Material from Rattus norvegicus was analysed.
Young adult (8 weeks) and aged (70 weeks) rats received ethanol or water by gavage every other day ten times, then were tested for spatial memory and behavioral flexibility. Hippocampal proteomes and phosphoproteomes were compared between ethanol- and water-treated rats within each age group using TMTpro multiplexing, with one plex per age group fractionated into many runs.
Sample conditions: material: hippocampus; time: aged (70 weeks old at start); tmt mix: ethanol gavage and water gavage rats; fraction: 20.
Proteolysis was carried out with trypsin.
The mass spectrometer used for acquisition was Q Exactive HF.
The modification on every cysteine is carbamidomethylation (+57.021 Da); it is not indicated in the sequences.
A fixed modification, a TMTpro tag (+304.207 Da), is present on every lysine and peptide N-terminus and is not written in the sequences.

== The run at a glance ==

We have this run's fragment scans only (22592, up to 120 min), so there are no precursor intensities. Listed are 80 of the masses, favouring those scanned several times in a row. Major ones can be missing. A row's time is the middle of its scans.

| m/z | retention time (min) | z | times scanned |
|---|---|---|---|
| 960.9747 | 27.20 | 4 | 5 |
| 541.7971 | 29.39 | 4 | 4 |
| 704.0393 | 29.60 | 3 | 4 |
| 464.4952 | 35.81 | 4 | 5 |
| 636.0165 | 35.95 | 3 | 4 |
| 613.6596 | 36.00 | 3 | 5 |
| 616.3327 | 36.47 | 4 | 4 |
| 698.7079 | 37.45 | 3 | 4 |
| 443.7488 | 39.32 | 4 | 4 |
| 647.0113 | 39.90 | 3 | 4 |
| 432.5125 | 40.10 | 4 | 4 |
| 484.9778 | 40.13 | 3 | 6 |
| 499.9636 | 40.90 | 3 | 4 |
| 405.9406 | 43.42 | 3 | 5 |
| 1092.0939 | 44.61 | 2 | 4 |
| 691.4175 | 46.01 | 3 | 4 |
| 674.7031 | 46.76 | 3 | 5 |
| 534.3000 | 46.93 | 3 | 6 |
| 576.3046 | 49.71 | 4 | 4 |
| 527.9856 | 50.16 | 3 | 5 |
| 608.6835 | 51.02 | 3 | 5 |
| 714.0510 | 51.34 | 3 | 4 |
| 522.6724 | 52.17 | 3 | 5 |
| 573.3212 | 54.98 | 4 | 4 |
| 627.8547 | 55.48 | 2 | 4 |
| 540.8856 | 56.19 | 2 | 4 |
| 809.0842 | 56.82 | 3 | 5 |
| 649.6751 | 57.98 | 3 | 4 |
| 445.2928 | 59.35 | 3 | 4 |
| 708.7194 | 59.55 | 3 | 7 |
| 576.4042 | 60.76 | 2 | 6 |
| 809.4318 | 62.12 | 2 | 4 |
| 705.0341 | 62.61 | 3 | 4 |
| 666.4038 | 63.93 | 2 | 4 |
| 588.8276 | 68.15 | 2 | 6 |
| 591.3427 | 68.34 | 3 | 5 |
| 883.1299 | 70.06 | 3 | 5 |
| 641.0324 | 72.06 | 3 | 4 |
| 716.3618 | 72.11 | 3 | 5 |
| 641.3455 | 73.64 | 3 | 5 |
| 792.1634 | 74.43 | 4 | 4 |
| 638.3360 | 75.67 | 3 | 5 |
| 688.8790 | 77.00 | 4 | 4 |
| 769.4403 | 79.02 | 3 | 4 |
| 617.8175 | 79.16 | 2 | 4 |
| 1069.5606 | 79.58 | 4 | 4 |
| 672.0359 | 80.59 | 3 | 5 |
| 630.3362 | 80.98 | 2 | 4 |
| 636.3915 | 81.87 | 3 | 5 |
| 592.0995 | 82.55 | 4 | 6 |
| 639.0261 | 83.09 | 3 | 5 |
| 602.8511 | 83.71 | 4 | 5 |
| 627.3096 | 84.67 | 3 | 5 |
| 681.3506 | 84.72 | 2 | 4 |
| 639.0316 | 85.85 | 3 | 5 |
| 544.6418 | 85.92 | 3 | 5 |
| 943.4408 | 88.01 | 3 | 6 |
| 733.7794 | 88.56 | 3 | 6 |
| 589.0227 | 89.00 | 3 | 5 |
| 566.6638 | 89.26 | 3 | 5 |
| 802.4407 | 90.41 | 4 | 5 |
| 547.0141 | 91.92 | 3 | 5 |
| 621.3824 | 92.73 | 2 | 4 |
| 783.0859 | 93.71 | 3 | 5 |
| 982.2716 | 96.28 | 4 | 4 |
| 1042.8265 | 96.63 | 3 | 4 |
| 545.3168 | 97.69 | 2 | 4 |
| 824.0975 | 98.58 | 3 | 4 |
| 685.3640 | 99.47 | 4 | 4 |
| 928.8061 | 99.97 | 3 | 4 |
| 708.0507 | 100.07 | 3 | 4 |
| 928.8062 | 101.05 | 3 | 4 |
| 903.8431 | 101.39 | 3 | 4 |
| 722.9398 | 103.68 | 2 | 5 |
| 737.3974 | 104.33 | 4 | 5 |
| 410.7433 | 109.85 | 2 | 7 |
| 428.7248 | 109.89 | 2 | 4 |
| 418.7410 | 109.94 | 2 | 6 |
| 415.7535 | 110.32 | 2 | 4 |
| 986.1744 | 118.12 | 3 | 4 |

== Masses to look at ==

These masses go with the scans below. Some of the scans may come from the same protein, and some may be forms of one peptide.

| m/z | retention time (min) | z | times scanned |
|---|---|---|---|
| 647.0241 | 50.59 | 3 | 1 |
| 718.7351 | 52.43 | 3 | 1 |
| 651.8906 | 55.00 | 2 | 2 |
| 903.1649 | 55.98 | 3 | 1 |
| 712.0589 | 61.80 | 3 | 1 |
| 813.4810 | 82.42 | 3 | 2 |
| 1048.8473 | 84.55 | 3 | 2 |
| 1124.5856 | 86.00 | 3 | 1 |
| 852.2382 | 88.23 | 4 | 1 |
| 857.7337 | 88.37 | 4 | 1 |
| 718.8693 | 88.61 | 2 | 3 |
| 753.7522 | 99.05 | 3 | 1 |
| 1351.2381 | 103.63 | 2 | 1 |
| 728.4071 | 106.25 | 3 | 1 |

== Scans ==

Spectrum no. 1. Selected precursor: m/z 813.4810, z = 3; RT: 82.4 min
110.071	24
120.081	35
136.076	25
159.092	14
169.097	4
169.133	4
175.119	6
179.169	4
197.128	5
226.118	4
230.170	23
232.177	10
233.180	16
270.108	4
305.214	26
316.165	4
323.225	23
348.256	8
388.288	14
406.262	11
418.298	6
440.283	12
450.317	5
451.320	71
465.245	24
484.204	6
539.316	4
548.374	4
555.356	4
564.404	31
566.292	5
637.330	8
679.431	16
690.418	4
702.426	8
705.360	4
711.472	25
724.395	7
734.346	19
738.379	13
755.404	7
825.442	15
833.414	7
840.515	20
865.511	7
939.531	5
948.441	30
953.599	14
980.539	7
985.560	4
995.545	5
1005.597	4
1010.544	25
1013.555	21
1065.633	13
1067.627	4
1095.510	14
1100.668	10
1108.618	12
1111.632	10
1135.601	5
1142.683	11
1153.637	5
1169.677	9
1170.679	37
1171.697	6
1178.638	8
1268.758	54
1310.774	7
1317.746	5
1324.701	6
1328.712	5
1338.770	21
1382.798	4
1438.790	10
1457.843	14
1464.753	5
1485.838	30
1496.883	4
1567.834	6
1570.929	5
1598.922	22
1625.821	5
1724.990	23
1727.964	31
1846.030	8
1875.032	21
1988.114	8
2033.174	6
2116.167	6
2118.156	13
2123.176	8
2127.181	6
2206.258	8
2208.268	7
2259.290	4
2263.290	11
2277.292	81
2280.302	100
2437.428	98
Hits:
- TCATKPAFLEFLK, probability 99%
Source protein: Rho guanine nucleotide exchange factor 10 (Arhgef10, A6IWD5)
Fragment assignments: y1 = 451.32 | y8 = 1268.76 | b5 = 1170.68 | immonium F = 120.08 | y2 = 564.40 | b10 = 1727.96 | b8 = 1485.84 | whole tag = 305.21 | y3 = 711.47 | b9 = 1598.92 | b11 = 1875.03 | b7 = 1338.77 | y4 = 840.52 | y5 = 953.60 | a8 = 1457.84 | b4 = 738.38 | a5 = 1142.68 | b1 = 406.26 | y6 = 1100.67 | b3 = 637.33 | b12 = 1988.11 | a7 = 1310.77 | y7 = 1171.70 | y12 = 2033.17 | b2 = 566.29 | a9 = 1570.93 | internal PAFLEF = 705.36 | b12-H2O++ = 985.56 | internal PAF = 316.17

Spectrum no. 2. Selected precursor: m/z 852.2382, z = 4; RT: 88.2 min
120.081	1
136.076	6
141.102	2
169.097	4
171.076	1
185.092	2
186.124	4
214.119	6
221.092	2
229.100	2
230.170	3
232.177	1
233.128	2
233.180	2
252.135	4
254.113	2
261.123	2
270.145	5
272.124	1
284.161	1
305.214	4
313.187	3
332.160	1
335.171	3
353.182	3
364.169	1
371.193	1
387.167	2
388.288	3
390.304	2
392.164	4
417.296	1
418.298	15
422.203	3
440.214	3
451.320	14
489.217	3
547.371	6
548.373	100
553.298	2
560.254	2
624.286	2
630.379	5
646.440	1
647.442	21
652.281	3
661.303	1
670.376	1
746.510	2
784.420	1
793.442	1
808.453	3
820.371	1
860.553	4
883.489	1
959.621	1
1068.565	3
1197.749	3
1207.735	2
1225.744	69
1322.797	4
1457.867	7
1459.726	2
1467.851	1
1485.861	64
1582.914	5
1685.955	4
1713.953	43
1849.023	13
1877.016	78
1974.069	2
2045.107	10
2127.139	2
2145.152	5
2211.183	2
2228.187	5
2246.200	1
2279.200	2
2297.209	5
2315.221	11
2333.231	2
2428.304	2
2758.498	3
Hits:
- LPDYKPYPMYPATTSLVNVVPK, probability 99%
Source protein: Cyclin-dependent kinase 5 (Cdk5, Q03114)
Fragment assignments: y2 = 548.37 | b10 = 1877.02 | b5 = 1225.74 | b7 = 1485.86 | b9 = 1713.95 | y3 = 647.44 | b1 = 418.30 | y1 = 451.32 | a10 = 1849.02 | b12 = 2045.11 | a7 = 1457.87 | immonium Y = 136.08 | internal VN = 214.12 | b3 = 630.38 | b8 = 1582.91 | internal PAT = 270.15 | internal PA = 169.10 | a9 = 1685.96 | whole tag = 305.21 | y5 = 860.55 | internal YPM = 392.16 | internal PAT-H2O = 252.14 | b6 = 1322.80 | internal VN-CO = 186.12 | internal VNV = 313.19 | internal PYPMY = 652.28 | internal PYPM = 489.22 | internal PDYKPY = 1068.57 | a5 = 1197.75 | internal PDYK = 808.45 | y4 = 746.51 | internal PM = 229.10 | a1 = 390.30 | internal PA-CO = 141.10 | internal PMYPA = 560.25 | b5-H2O = 1207.74 | internal PY = 261.12 | b11 = 1974.07 | internal PY-CO = 233.13 | b4 = 793.44 | y6 = 959.62 | internal PMYPAT = 661.30 | b7-H2O = 1467.85 | internal PATT = 371.19 | internal YPA = 332.16

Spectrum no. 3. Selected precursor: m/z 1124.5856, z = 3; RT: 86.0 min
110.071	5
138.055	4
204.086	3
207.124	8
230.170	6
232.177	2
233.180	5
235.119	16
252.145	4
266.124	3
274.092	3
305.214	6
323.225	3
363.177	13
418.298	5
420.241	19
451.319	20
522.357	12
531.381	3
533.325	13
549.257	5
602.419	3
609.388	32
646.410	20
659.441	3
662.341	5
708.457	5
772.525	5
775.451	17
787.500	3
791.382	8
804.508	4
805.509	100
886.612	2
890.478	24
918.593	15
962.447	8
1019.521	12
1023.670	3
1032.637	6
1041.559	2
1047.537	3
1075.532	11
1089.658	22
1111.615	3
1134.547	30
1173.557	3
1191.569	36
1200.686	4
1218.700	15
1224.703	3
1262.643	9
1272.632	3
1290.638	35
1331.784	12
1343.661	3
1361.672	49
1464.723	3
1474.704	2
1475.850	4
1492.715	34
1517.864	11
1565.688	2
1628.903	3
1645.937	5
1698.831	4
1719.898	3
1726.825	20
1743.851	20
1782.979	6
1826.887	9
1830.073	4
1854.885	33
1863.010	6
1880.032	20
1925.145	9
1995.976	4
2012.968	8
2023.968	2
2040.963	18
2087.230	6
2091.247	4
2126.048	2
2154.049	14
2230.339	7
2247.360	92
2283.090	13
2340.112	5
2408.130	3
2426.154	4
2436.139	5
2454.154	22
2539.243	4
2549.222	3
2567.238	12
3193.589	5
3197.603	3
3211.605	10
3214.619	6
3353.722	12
Hits:
- DIIEDEDGVAMPHQWLEGNLPVSAK, probability 99%
Source protein: Diacylglycerol kinase (Dgkh, D3ZSZ6)
Fragment assignments: y5 = 805.51 | b10 = 1361.67 | b8 = 1191.57 | b9 = 1290.64 | b11 = 1492.72 | b14 = 1854.89 | y3 = 609.39 | b7 = 1134.55 | b5 = 890.48 | b19 = 2454.15 | y8 = 1089.66 | y1 = 451.32 | y14 = 1880.03 | b13 = 1726.83 | b3 = 646.41 | b1 = 420.24 | b15 = 2040.96 | b4 = 775.45 | internal PH = 235.12 | y9 = 1218.70 | y6 = 918.59 | b16 = 2154.05 | b2 = 533.33 | b17 = 2283.09 | internal PHQ = 363.18 | b20 = 2567.24 | y2 = 522.36 | y10 = 1331.78 | b6 = 1019.52 | y11 = 1517.86 | a9 = 1262.64 | a14 = 1826.89 | a15 = 2012.97 | internal PHQWLE = 791.38 | internal PH-CO = 207.12 | y14-NH3 = 1863.01 | y13 = 1782.98 | y7 = 1032.64 | whole tag = 305.21 | internal PHQWL = 662.34 | b18 = 2340.11 | b19-H2O = 2436.14 | internal PHQW = 549.26 | y4 = 708.46 | immonium H = 110.07 | a19 = 2426.15 | y9-H2O = 1200.69 | a20 = 2539.24 | a13 = 1698.83 | b9-H2O = 1272.63 | b8-H2O = 1173.56 | y5-H2O = 787.50 | b10-H2O = 1343.66 | b20-H2O = 2549.22 | a11 = 1464.72 | y12-NH3 = 1628.90 | internal HQ = 266.12 | a16 = 2126.05 | b11-H2O = 1474.70 | y16++ = 1041.56

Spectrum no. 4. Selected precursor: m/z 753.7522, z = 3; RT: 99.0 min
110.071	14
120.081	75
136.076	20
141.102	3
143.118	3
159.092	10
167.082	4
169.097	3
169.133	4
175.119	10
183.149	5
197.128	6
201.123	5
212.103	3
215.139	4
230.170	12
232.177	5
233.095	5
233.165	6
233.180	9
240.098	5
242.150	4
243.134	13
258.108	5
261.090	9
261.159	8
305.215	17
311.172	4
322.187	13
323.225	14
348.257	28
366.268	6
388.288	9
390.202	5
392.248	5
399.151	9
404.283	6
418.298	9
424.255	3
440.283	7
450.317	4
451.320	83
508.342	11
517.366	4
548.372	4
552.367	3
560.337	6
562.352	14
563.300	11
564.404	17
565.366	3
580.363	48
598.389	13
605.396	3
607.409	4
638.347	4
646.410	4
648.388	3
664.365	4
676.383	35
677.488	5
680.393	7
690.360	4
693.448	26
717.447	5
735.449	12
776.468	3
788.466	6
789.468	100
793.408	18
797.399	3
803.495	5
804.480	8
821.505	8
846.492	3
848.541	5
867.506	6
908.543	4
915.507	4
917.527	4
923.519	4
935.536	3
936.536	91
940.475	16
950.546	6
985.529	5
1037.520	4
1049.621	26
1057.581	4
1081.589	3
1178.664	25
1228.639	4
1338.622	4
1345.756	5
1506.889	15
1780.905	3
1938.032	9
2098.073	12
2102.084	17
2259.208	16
Hits:
- EELLFLEMEQLEK, probability 99%
Source protein: Protein phosphatase 4, regulatory subunit 4 (Ppp4r4, A0A8I6ADF5)
Fragment assignments: b4 = 789.47 | b5 = 936.54 | y1 = 451.32 | immonium F = 120.08 | y2 = 580.36 | b3 = 676.38 | b6 = 1049.62 | y3 = 693.45 | b7 = 1178.66 | whole tag = 305.22 | y2-H2O = 562.35 | internal EL = 243.13 | b2 = 563.30 | internal EM = 261.09 | y4 = 821.51 | y4-NH3 = 804.48 | internal LF = 261.16 | y5 = 950.55 | internal LF-CO = 233.17 | y4-H2O = 803.50 | internal EQ-H2O = 240.10 | internal EQ = 258.11 | internal EM-CO = 233.10 | internal FLE = 390.20 | internal EL-CO = 215.14 | a5 = 908.54 | internal QL = 242.15 | y6 = 1081.59 | a3 = 648.39

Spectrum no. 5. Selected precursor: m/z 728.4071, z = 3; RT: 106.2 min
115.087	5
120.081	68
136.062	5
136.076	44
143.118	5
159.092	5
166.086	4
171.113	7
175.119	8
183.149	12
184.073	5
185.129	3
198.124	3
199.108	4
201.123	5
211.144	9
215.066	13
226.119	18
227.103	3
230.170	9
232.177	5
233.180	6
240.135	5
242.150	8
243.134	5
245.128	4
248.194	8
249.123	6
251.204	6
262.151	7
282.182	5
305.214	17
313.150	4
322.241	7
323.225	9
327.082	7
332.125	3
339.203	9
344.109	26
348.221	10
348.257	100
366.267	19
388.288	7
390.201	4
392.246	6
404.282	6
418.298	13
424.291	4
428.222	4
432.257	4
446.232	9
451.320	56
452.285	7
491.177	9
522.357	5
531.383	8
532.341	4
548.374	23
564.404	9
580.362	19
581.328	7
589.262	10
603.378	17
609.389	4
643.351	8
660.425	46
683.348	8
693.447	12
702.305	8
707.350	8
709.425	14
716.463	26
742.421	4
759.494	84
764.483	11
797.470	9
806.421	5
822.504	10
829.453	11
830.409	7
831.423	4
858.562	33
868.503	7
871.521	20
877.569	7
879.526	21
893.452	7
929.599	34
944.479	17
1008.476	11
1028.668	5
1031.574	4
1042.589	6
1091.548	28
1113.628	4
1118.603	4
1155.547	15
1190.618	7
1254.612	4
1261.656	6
Hits:
- ILEVVAVFDSVQM(ox)AVSR, probability 99%
Source protein: Diacylglycerol kinase (Dgkh, D3ZSZ6)
Fragment assignments: b4 = 759.49 | immonium F = 120.08 | b3 = 660.43 | b6 = 929.60 | b5 = 858.56 | y10-CH4SO = 1091.55 | y9-CH4SO = 944.48 | whole tag = 305.21 | y10 = 1155.55 | b1 = 418.30 | y9 = 1008.48 | y8-CH4SO = 829.45 | y1 = 175.12 | y6-CH4SO = 643.35 | y6 = 707.35 | b2 = 531.38 | y8 = 893.45 | y11-CH4SO = 1190.62 | y2 = 262.15 | y12-CH4SO = 1261.66 | y7 = 806.42 | b7 = 1028.67 | y4 = 432.26 | y11 = 1254.61 | y7-CH4SO = 742.42

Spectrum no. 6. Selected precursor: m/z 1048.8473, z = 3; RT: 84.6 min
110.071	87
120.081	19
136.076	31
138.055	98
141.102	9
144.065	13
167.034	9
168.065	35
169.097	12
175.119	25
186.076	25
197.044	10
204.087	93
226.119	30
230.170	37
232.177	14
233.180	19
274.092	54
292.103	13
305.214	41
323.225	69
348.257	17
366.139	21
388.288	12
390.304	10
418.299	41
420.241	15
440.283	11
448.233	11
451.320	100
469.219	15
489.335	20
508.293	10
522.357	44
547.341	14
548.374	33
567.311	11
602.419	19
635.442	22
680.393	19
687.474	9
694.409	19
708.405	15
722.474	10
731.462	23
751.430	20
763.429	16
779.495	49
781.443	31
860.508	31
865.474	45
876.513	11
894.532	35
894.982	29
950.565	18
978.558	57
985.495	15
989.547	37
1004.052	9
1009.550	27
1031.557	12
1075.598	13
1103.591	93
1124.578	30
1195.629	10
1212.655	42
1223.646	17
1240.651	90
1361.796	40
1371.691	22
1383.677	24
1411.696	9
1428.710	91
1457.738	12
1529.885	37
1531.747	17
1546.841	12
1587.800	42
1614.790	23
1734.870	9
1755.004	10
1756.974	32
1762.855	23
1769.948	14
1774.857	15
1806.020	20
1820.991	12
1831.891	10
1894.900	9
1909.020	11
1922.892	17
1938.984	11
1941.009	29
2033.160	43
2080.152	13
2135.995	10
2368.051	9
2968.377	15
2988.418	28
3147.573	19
Hits:
- LALEEENHMGWFCVDDDGSLAK, probability 99%
Source protein: Rho guanine nucleotide exchange factor 10 (Arhgef10, A6IWD5)
Fragment assignments: y1 = 451.32 | b7 = 1103.59 | b10 = 1428.71 | b8 = 1240.65 | immonium H = 110.07 | y5 = 779.50 | y2 = 522.36 | a8 = 1212.66 | whole tag = 305.21 | b1 = 418.30 | b6 = 989.55 | b5 = 860.51 | y8 = 1124.58 | y7 = 1009.55 | y10 = 1383.68 | b4 = 731.46 | b11 = 1614.79 | y3 = 635.44 | b9 = 1371.69 | b2 = 489.34 | immonium F = 120.08 | b3 = 602.42 | y9 = 1223.65 | a7 = 1075.60 | y6-H2O = 876.51 | y4 = 722.47 | a1 = 390.30 | b15 = 2136.00 | b10-NH3 = 1411.70

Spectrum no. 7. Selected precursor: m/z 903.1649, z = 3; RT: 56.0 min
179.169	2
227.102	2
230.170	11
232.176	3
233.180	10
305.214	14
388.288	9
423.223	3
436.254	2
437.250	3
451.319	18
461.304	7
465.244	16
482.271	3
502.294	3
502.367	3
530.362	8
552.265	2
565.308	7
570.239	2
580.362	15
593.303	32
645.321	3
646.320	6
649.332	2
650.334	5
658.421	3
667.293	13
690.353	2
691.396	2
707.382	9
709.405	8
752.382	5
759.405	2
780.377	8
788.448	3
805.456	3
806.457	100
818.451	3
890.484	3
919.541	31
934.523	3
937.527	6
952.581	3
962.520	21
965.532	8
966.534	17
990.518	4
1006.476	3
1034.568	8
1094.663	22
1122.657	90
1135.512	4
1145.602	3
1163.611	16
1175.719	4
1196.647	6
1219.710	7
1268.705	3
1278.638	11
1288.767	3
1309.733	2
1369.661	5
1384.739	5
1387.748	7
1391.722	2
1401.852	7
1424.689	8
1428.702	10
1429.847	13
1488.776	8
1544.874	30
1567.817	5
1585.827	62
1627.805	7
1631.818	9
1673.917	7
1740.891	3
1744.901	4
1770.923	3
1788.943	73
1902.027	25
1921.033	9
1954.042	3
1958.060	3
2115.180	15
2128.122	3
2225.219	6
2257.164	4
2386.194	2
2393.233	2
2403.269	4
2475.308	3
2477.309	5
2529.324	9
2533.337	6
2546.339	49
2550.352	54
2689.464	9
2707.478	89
Hits:
- CQPKPPIDEDLPEEK, probability 99%
Source protein: Adenosine receptor A1 (Adora1, P25099)
Fragment assignments: y4 = 806.46 | b4 = 1122.66 | prec = 2707.48 | b10 = 1788.94 | y11 = 1585.83 | b2 = 593.30 | y5 = 919.54 | b8 = 1544.87 | b11 = 1902.03 | a4 = 1094.66 | y1 = 451.32 | b1 = 465.24 | y7 = 1163.61 | y2 = 580.36 | y13 = 2115.18 | whole tag = 305.21 | b7 = 1429.85 | internal PPIDED = 667.29 | y8 = 1278.64 | internal PK = 530.36 | y10 = 1488.78 | y6 = 1034.57 | y3 = 709.41 | a2 = 565.31 | a7 = 1401.85 | b5 = 1219.71 | b9 = 1673.92 | y14-H2O = 2225.22 | y11-H2O = 1567.82 | b14 = 2257.16 | internal PPID = 423.22 | a1 = 437.25 | y7-H2O = 1145.60 | b10-H2O = 1770.92 | y4-H2O = 788.45 | internal QPK = 658.42 | internal PKPPID = 952.58 | internal PK-CO = 502.37 | b13 = 2128.12 | internal PPIDE = 552.27 | internal PE = 227.10 | internal PIDED = 570.24 | y3-H2O = 691.40 | y9 = 1391.72 | b3 = 690.35

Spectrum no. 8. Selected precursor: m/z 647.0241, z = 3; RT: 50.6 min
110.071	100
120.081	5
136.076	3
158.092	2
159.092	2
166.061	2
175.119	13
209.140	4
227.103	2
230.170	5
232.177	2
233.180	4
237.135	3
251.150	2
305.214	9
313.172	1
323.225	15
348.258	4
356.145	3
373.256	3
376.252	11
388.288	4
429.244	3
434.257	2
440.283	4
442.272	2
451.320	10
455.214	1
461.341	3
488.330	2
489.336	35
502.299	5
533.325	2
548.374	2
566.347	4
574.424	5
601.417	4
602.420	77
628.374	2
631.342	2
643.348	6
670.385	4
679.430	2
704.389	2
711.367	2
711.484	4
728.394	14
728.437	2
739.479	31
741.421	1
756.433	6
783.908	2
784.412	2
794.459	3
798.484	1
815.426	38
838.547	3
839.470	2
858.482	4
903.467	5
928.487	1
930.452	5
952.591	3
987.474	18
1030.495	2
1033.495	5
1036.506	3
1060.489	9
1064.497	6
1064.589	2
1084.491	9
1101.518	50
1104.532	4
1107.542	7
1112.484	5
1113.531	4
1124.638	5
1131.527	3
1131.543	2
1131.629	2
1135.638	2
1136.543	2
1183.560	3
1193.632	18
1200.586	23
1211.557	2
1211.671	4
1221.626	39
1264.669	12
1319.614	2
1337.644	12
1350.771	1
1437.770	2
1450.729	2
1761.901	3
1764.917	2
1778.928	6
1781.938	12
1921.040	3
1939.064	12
Hits:
- AIIHVNGDSPEEVVR, probability 99%
Source protein: 2-oxoadipate dehydrogenase complex component E1 (Dhtkd1, Q4KLP0)
Fragment assignments: immonium H = 110.07 | b3 = 602.42 | y10 = 1101.52 | y7 = 815.43 | b2 = 489.34 | b4 = 739.48 | y11 = 1200.59 | y9 = 987.47 | y6 = 728.39 | y1 = 175.12 | prec = 1939.06 | y12 = 1337.64 | b1 = 376.25 | y10-NH3 = 1084.49 | whole tag = 305.21 | b8 = 1124.64 | y8 = 930.45 | y4 = 502.30 | a3 = 574.42 | a4 = 711.48 | internal HV-CO = 209.14 | b9 = 1211.67 | a1 = 348.26 | y3 = 373.26 | y11-NH3 = 1183.56 | b6 = 952.59 | b5 = 838.55 | internal HV = 237.14 | a2 = 461.34 | internal PEE = 356.15 | b12++ M+1 = 784.41 | b12++ = 783.91 | b11 = 1437.77 | y13 = 1450.73 | y1-NH3 = 158.09 | y6-NH3 = 711.37 | internal PE = 227.10 | internal IH = 251.15 | y5 = 631.34 | internal PEEV = 455.21

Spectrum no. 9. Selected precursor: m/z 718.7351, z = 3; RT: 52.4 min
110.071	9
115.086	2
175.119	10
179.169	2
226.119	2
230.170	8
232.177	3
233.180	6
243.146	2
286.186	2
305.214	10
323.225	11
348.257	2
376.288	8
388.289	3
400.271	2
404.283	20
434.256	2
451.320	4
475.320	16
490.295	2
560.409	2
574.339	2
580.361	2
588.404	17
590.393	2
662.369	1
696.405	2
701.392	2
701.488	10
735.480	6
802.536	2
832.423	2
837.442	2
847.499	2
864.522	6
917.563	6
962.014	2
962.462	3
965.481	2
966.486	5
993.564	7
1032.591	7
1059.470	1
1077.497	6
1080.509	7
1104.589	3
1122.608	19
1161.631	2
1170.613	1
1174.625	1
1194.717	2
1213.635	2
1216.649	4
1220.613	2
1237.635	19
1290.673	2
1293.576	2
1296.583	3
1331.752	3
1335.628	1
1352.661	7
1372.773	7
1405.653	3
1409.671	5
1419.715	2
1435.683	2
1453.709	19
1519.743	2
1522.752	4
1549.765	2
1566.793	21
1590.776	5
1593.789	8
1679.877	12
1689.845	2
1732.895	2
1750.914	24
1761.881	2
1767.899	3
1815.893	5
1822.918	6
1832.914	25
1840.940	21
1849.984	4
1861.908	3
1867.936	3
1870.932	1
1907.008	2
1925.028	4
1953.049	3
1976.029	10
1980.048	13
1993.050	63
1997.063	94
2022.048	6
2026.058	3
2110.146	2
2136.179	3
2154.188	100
Hits:
- VAILTDDEEEQKR, probability 99%
Source protein: Major facilitator superfamily domain-containing protein 6 (Mfsd6, A6INV8)
Fragment assignments: prec = 2154.19 | y12 = 1750.91 | y10 = 1566.79 | b1 = 404.28 | y6 = 1122.61 | y9 = 1453.71 | y7 = 1237.64 | b3 = 588.40 | b2 = 475.32 | y11 = 1679.88 | whole tag = 305.21 | b4 = 701.49 | y1 = 175.12 | a1 = 376.29 | y5 = 993.56 | y8 = 1352.66 | b7 = 1032.59 | y3 = 735.48 | b6 = 917.56 | y4 = 864.52 | y6-H2O = 1104.59 | b5 = 802.54 | b8 = 1161.63 | y12-H2O = 1732.90 | y2-NH3 = 590.39 | b9 = 1290.67 | a3 = 560.41 | y4-NH3 = 847.50 | b10 = 1419.72 | y10-NH3 = 1549.77 | y7-NH3 = 1220.61 | y8-NH3 = 1335.63

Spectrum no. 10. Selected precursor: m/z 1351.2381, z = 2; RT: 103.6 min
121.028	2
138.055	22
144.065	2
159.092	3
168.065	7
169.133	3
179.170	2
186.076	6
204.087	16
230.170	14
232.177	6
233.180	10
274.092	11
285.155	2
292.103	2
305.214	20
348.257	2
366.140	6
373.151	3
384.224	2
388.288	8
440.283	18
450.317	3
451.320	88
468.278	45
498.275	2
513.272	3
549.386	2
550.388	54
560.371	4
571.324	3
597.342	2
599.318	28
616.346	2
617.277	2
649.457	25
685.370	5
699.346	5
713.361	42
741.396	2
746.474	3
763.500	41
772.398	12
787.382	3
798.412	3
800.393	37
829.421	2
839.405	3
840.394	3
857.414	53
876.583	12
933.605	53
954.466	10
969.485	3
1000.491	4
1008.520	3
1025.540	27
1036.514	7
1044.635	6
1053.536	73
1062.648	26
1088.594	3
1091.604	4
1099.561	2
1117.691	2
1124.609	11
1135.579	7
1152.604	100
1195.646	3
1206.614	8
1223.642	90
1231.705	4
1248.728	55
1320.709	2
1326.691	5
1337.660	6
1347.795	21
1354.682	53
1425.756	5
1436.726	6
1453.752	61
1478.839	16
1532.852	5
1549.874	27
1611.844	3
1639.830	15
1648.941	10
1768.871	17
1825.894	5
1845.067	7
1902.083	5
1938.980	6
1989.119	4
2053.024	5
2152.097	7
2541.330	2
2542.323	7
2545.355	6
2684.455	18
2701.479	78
Hits:
- YMNSGPVVAMVWEGLNVVK, probability 99%
Source protein: Nucleoside diphosphate kinase B (Nme2, P19804)
Fragment assignments: b8 = 1152.60 | b9 = 1223.64 | y1 = 451.32 | prec = 2701.48 | b7 = 1053.54 | b11 = 1453.75 | y8 = 1248.73 | y2 = 550.39 | y6 = 933.61 | b5 = 857.41 | b10 = 1354.68 | b1 = 468.28 | b3 = 713.36 | y4 = 763.50 | b4 = 800.39 | b2 = 599.32 | a7 = 1025.54 | y11 = 1549.87 | y7 = 1062.65 | y3 = 649.46 | y9 = 1347.80 | whole tag = 305.21 | a1 = 440.28 | b13 = 1768.87 | y10 = 1478.84 | b12 = 1639.83 | a4 = 772.40 | y5 = 876.58 | a8 = 1124.61 | b6 = 954.47 | y12 = 1648.94 | b9-NH3 = 1206.61 | b7-NH3 = 1036.51 | b8-NH3 = 1135.58 | b17 = 2152.10 | y14 = 1845.07 | b11-NH3 = 1436.73 | y7-H2O = 1044.64 | b10-NH3 = 1337.66 | b15 = 1938.98 | a3 = 685.37 | b14 = 1825.89 | a10 = 1326.69 | b16 = 2053.02 | y15 = 1902.08 | a11 = 1425.76 | y11-NH3 = 1532.85 | y8-NH3 = 1231.71 | y16 = 1989.12 | internal WEG = 373.15 | a2 = 571.32 | immonium W = 159.09 | b5-H2O = 839.41 | y4-NH3 = 746.47 | a12 = 1611.84 | b5-NH3 = 840.39 | a9 = 1195.65 | internal GLN = 285.16 | internal GLNV = 384.22 | a5 = 829.42 | internal PVVAMV = 597.34 | internal PVVAM = 498.28

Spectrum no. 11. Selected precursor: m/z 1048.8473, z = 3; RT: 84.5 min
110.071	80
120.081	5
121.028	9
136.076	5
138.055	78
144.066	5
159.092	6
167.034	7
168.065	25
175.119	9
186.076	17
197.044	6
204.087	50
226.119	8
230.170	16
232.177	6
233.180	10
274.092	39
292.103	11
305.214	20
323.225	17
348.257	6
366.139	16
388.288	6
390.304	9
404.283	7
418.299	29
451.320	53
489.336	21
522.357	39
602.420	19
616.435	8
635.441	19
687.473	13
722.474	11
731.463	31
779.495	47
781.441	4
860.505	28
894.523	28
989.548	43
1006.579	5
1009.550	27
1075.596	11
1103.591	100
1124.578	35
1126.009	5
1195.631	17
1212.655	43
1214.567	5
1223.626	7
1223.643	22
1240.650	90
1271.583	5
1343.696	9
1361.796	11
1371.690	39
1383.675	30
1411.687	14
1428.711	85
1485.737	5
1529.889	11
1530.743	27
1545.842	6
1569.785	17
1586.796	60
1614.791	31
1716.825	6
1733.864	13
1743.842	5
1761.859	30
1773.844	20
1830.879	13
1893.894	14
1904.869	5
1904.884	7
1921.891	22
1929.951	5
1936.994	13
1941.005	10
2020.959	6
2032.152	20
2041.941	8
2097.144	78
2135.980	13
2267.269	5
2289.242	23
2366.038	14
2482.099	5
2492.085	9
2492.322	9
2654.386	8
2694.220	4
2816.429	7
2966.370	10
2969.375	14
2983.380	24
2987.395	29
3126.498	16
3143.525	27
Same precursor as scan 6 and at about the same time. Shared peaks include that scan's y2, y3, y4, y5, y7, y8, y9 and y10.
Hits:
- LALEEENHMGWFCVDDDGSLAK, probability 99%
Source protein: Rho guanine nucleotide exchange factor 10 (Arhgef10, A6IWD5)
Fragment assignments: b7 = 1103.59 | b8 = 1240.65 | b10 = 1428.71 | immonium H = 110.07 | a11 = 1586.80 | y1 = 451.32 | y5 = 779.50 | a8 = 1212.66 | b6 = 989.55 | y2 = 522.36 | b9 = 1371.69 | y8 = 1124.58 | b4 = 731.46 | b11 = 1614.79 | y10 = 1383.68 | b12 = 1761.86 | b1 = 418.30 | b5 = 860.51 | y6 = 894.52 | y7 = 1009.55 | y11 = 1530.74 | y9 = 1223.64 | b13 = 1921.89 | b2 = 489.34 | whole tag = 305.21 | y13 = 1773.84 | b3 = 602.42 | y3 = 635.44 | b10-NH3 = 1411.69 | b17 = 2366.04 | a13 = 1893.89 | b15 = 2135.98 | a12 = 1733.86 | y4 = 722.47 | a7 = 1075.60 | b19-H2O = 2492.09 | a9 = 1343.70 | a1 = 390.30 | y15 = 2041.94 | b8-NH3 = 1223.63 | y14 = 1904.88 | b14 = 2020.96 | immonium W = 159.09 | y12 = 1716.83 | b16++ = 1126.01 | immonium F = 120.08 | b12-H2O = 1743.84 | b13-NH3 = 1904.87 | b21 = 2694.22

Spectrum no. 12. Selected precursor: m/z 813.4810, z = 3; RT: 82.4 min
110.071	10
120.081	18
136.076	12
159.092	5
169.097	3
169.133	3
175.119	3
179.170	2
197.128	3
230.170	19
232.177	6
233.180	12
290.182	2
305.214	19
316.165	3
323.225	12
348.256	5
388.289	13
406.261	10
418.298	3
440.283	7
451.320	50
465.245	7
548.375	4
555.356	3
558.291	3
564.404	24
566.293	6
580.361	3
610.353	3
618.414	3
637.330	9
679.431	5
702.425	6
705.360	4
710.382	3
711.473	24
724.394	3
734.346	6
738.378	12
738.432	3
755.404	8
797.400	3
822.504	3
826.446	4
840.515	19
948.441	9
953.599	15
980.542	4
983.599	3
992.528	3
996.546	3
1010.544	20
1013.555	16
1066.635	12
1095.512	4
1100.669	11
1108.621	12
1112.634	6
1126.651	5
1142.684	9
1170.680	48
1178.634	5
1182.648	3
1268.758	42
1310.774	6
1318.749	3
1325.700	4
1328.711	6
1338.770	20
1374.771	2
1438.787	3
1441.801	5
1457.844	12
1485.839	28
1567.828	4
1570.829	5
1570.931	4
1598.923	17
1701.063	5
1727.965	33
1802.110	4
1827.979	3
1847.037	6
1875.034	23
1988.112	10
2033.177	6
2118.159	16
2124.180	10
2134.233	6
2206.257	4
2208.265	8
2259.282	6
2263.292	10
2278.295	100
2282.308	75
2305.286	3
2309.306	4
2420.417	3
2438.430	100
The same precursor as scan 1 and at about the same time. The peaks in common include that scan's y1, y2, y3, y4, y5, y6, y8 and y12.
Hits:
- TCATKPAFLEFLK, probability 99%
Source protein: Rho guanine nucleotide exchange factor 10 (Arhgef10, A6IWD5)
Fragment assignments: prec = 2438.43 | y1 = 451.32 | b5 = 1170.68 | y8 = 1268.76 | b10 = 1727.97 | b8 = 1485.84 | y2 = 564.40 | y3 = 711.47 | b11 = 1875.03 | b7 = 1338.77 | y4 = 840.52 | whole tag = 305.21 | immonium F = 120.08 | b9 = 1598.92 | y5 = 953.60 | a8 = 1457.84 | b4 = 738.38 | y6 = 1100.67 | b12 = 1988.11 | b1 = 406.26 | b3 = 637.33 | a5 = 1142.68 | y12 = 2033.18 | a11 = 1847.04 | b2 = 566.29 | a7 = 1310.77 | y9 = 1701.06 | a9 = 1570.93 | internal PAFLEF = 705.36 | y10 = 1802.11 | y4-H2O = 822.50 | internal PAF = 316.17 | internal PAFLE = 558.29 | a4 = 710.38

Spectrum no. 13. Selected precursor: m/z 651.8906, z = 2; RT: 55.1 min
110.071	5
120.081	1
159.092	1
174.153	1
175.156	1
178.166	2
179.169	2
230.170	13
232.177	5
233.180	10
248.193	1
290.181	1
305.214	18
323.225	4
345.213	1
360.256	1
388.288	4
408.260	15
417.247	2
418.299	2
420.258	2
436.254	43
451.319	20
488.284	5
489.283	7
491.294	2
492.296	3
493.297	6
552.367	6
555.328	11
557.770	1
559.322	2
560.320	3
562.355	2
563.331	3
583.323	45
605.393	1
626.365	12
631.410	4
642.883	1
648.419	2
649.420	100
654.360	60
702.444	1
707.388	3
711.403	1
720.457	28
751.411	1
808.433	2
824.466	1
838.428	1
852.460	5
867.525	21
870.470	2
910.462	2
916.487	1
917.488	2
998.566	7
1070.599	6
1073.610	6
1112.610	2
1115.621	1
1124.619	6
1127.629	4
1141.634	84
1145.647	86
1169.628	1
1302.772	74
Hits: unknown

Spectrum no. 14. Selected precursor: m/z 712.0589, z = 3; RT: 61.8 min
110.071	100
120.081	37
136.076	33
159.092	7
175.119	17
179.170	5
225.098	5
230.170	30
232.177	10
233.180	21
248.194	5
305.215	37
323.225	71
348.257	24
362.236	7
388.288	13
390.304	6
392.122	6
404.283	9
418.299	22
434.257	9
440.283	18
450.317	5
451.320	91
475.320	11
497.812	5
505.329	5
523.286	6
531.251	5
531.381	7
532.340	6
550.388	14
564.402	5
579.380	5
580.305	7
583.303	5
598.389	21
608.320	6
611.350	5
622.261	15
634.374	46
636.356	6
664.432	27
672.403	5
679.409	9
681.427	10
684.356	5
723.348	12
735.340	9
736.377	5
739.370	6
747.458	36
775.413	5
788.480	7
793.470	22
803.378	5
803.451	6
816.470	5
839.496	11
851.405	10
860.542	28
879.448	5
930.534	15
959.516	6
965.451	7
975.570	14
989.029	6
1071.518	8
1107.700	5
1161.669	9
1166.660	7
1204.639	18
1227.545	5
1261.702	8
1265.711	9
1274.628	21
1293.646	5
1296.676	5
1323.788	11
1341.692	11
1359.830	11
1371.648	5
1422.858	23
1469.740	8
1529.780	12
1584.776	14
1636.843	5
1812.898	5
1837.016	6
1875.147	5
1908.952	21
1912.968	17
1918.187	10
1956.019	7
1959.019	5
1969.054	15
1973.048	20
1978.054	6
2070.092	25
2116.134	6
Hits:
- LTDIIN(deam)NDHENVK, probability 99%
Source protein: Glycerol-3-phosphate dehydrogenase [NAD(+)] (Gpd1l, D3ZAP9)
Fragment assignments: immonium H = 110.07 | y1 = 451.32 | b3 = 634.37 | whole tag = 305.22 | b4 = 747.46 | b5 = 860.54 | y3 = 664.43 | y4 = 793.47 | b1 = 418.30 | y8 = 1274.63 | b8 = 1204.64 | y5 = 930.53 | b11 = 1584.78 | y2 = 550.39 | b6 = 975.57 | b9 = 1341.69 | y7++ = 580.31 | a1 = 390.30 | y6++ = 523.29

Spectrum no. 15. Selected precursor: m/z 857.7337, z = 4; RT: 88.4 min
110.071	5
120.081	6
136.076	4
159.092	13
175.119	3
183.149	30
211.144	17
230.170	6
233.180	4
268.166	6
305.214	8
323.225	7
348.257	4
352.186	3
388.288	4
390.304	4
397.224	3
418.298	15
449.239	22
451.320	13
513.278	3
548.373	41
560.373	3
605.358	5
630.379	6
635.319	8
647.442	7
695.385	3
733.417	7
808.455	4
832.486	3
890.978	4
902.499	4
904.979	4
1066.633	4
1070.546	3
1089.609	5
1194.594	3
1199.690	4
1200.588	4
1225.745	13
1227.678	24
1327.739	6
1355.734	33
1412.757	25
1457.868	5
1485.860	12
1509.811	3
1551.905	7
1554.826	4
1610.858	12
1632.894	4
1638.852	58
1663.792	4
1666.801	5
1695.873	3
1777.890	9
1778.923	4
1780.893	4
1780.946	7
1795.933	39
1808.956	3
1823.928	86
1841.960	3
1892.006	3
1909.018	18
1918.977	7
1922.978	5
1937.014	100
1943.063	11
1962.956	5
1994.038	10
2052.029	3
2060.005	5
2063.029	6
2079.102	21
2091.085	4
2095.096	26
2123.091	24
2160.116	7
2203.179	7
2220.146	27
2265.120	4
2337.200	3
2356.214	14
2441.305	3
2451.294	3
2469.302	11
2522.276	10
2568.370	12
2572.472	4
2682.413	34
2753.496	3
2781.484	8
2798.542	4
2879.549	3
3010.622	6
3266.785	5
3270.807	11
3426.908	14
Hits: unknown

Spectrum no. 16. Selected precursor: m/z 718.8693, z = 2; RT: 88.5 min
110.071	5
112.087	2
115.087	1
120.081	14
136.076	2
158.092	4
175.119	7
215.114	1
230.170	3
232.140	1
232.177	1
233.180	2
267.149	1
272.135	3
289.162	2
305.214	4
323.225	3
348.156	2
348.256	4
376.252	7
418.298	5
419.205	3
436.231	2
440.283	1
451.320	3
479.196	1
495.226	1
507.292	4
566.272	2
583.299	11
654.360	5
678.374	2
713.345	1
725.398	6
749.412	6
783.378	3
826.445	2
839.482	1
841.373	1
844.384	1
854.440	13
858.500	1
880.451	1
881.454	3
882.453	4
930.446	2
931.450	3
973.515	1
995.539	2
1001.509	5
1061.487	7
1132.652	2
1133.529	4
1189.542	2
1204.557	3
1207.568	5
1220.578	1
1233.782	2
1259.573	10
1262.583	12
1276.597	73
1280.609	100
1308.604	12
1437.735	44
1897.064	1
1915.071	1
Hits:
- AMFAEFFGGR, probability 99%
Source protein: DnaJ heat shock protein family (Hsp40) member B1 (Dnajb1, D3ZUU5)
Fragment assignments: immonium F = 120.08 | b5 = 854.44 | y5 = 583.30 | y1 = 175.12 | y9 = 1061.49 | b1 = 376.25 | b4 = 725.40 | b3 = 654.36 | b6 = 1001.51 | whole tag = 305.21 | b2 = 507.29 | y1-NH3 = 158.09 | a1 = 348.26 | y7 = 783.38 | y3-NH3 = 272.14 | y4-NH3 = 419.21 | y4 = 436.23 | y5-NH3 = 566.27 | internal FAE = 348.16 | y8 = 930.45 | immonium R-NH3 = 112.09 | a5 = 826.45 | y3 = 289.16 | a6 = 973.52 | y2-NH3 = 215.11 | internal FAEF = 495.23 | internal MFAE = 479.20 | y2 = 232.14

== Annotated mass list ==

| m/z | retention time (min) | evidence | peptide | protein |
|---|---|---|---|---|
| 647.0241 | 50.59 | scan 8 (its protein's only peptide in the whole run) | AIIHVNGDSPEEVVR | Dhtkd1 (rests on one peptide) |
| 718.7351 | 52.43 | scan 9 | VAILTDDEEEQKR | Mfsd6 |
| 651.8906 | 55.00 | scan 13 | unassigned | - |
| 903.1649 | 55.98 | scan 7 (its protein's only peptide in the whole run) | CQPKPPIDEDLPEEK | Adora1 (rests on one peptide) |
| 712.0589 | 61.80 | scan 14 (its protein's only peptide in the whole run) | LTDIIN(deam)NDHENVK | Gpd1l (rests on one peptide) |
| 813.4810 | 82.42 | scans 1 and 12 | TCATKPAFLEFLK | Arhgef10 |
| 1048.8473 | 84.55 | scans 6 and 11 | LALEEENHMGWFCVDDDGSLAK | Arhgef10 |
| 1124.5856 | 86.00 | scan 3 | DIIEDEDGVAMPHQWLEGNLPVSAK | Dgkh |
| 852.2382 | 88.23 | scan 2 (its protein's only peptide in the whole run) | LPDYKPYPMYPATTSLVNVVPK | Cdk5 (rests on one peptide) |
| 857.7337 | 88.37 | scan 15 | unassigned | - |
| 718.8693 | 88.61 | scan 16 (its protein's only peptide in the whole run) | AMFAEFFGGR | Dnajb1 (rests on one peptide) |
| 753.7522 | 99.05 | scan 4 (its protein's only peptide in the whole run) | EELLFLEMEQLEK | Ppp4r4 (rests on one peptide) |
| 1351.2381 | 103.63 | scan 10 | YMNSGPVVAMVWEGLNVVK | Nme2 |
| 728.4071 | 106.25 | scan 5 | ILEVVAVFDSVQM(ox)AVSR | Dgkh |

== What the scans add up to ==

- Scans 1, 6, 11 and 12: 2 peptides of Rho guanine nucleotide exchange factor 10 (Arhgef10, A6IWD5). These scans cover residues 539-551 and 859-880 of its 1373 residues.
- Scans 3 and 5: 2 peptides of Diacylglycerol kinase (Dgkh, D3ZSZ6). These scans cover residues 427-451 and 1063-1079 of its 1404 residues.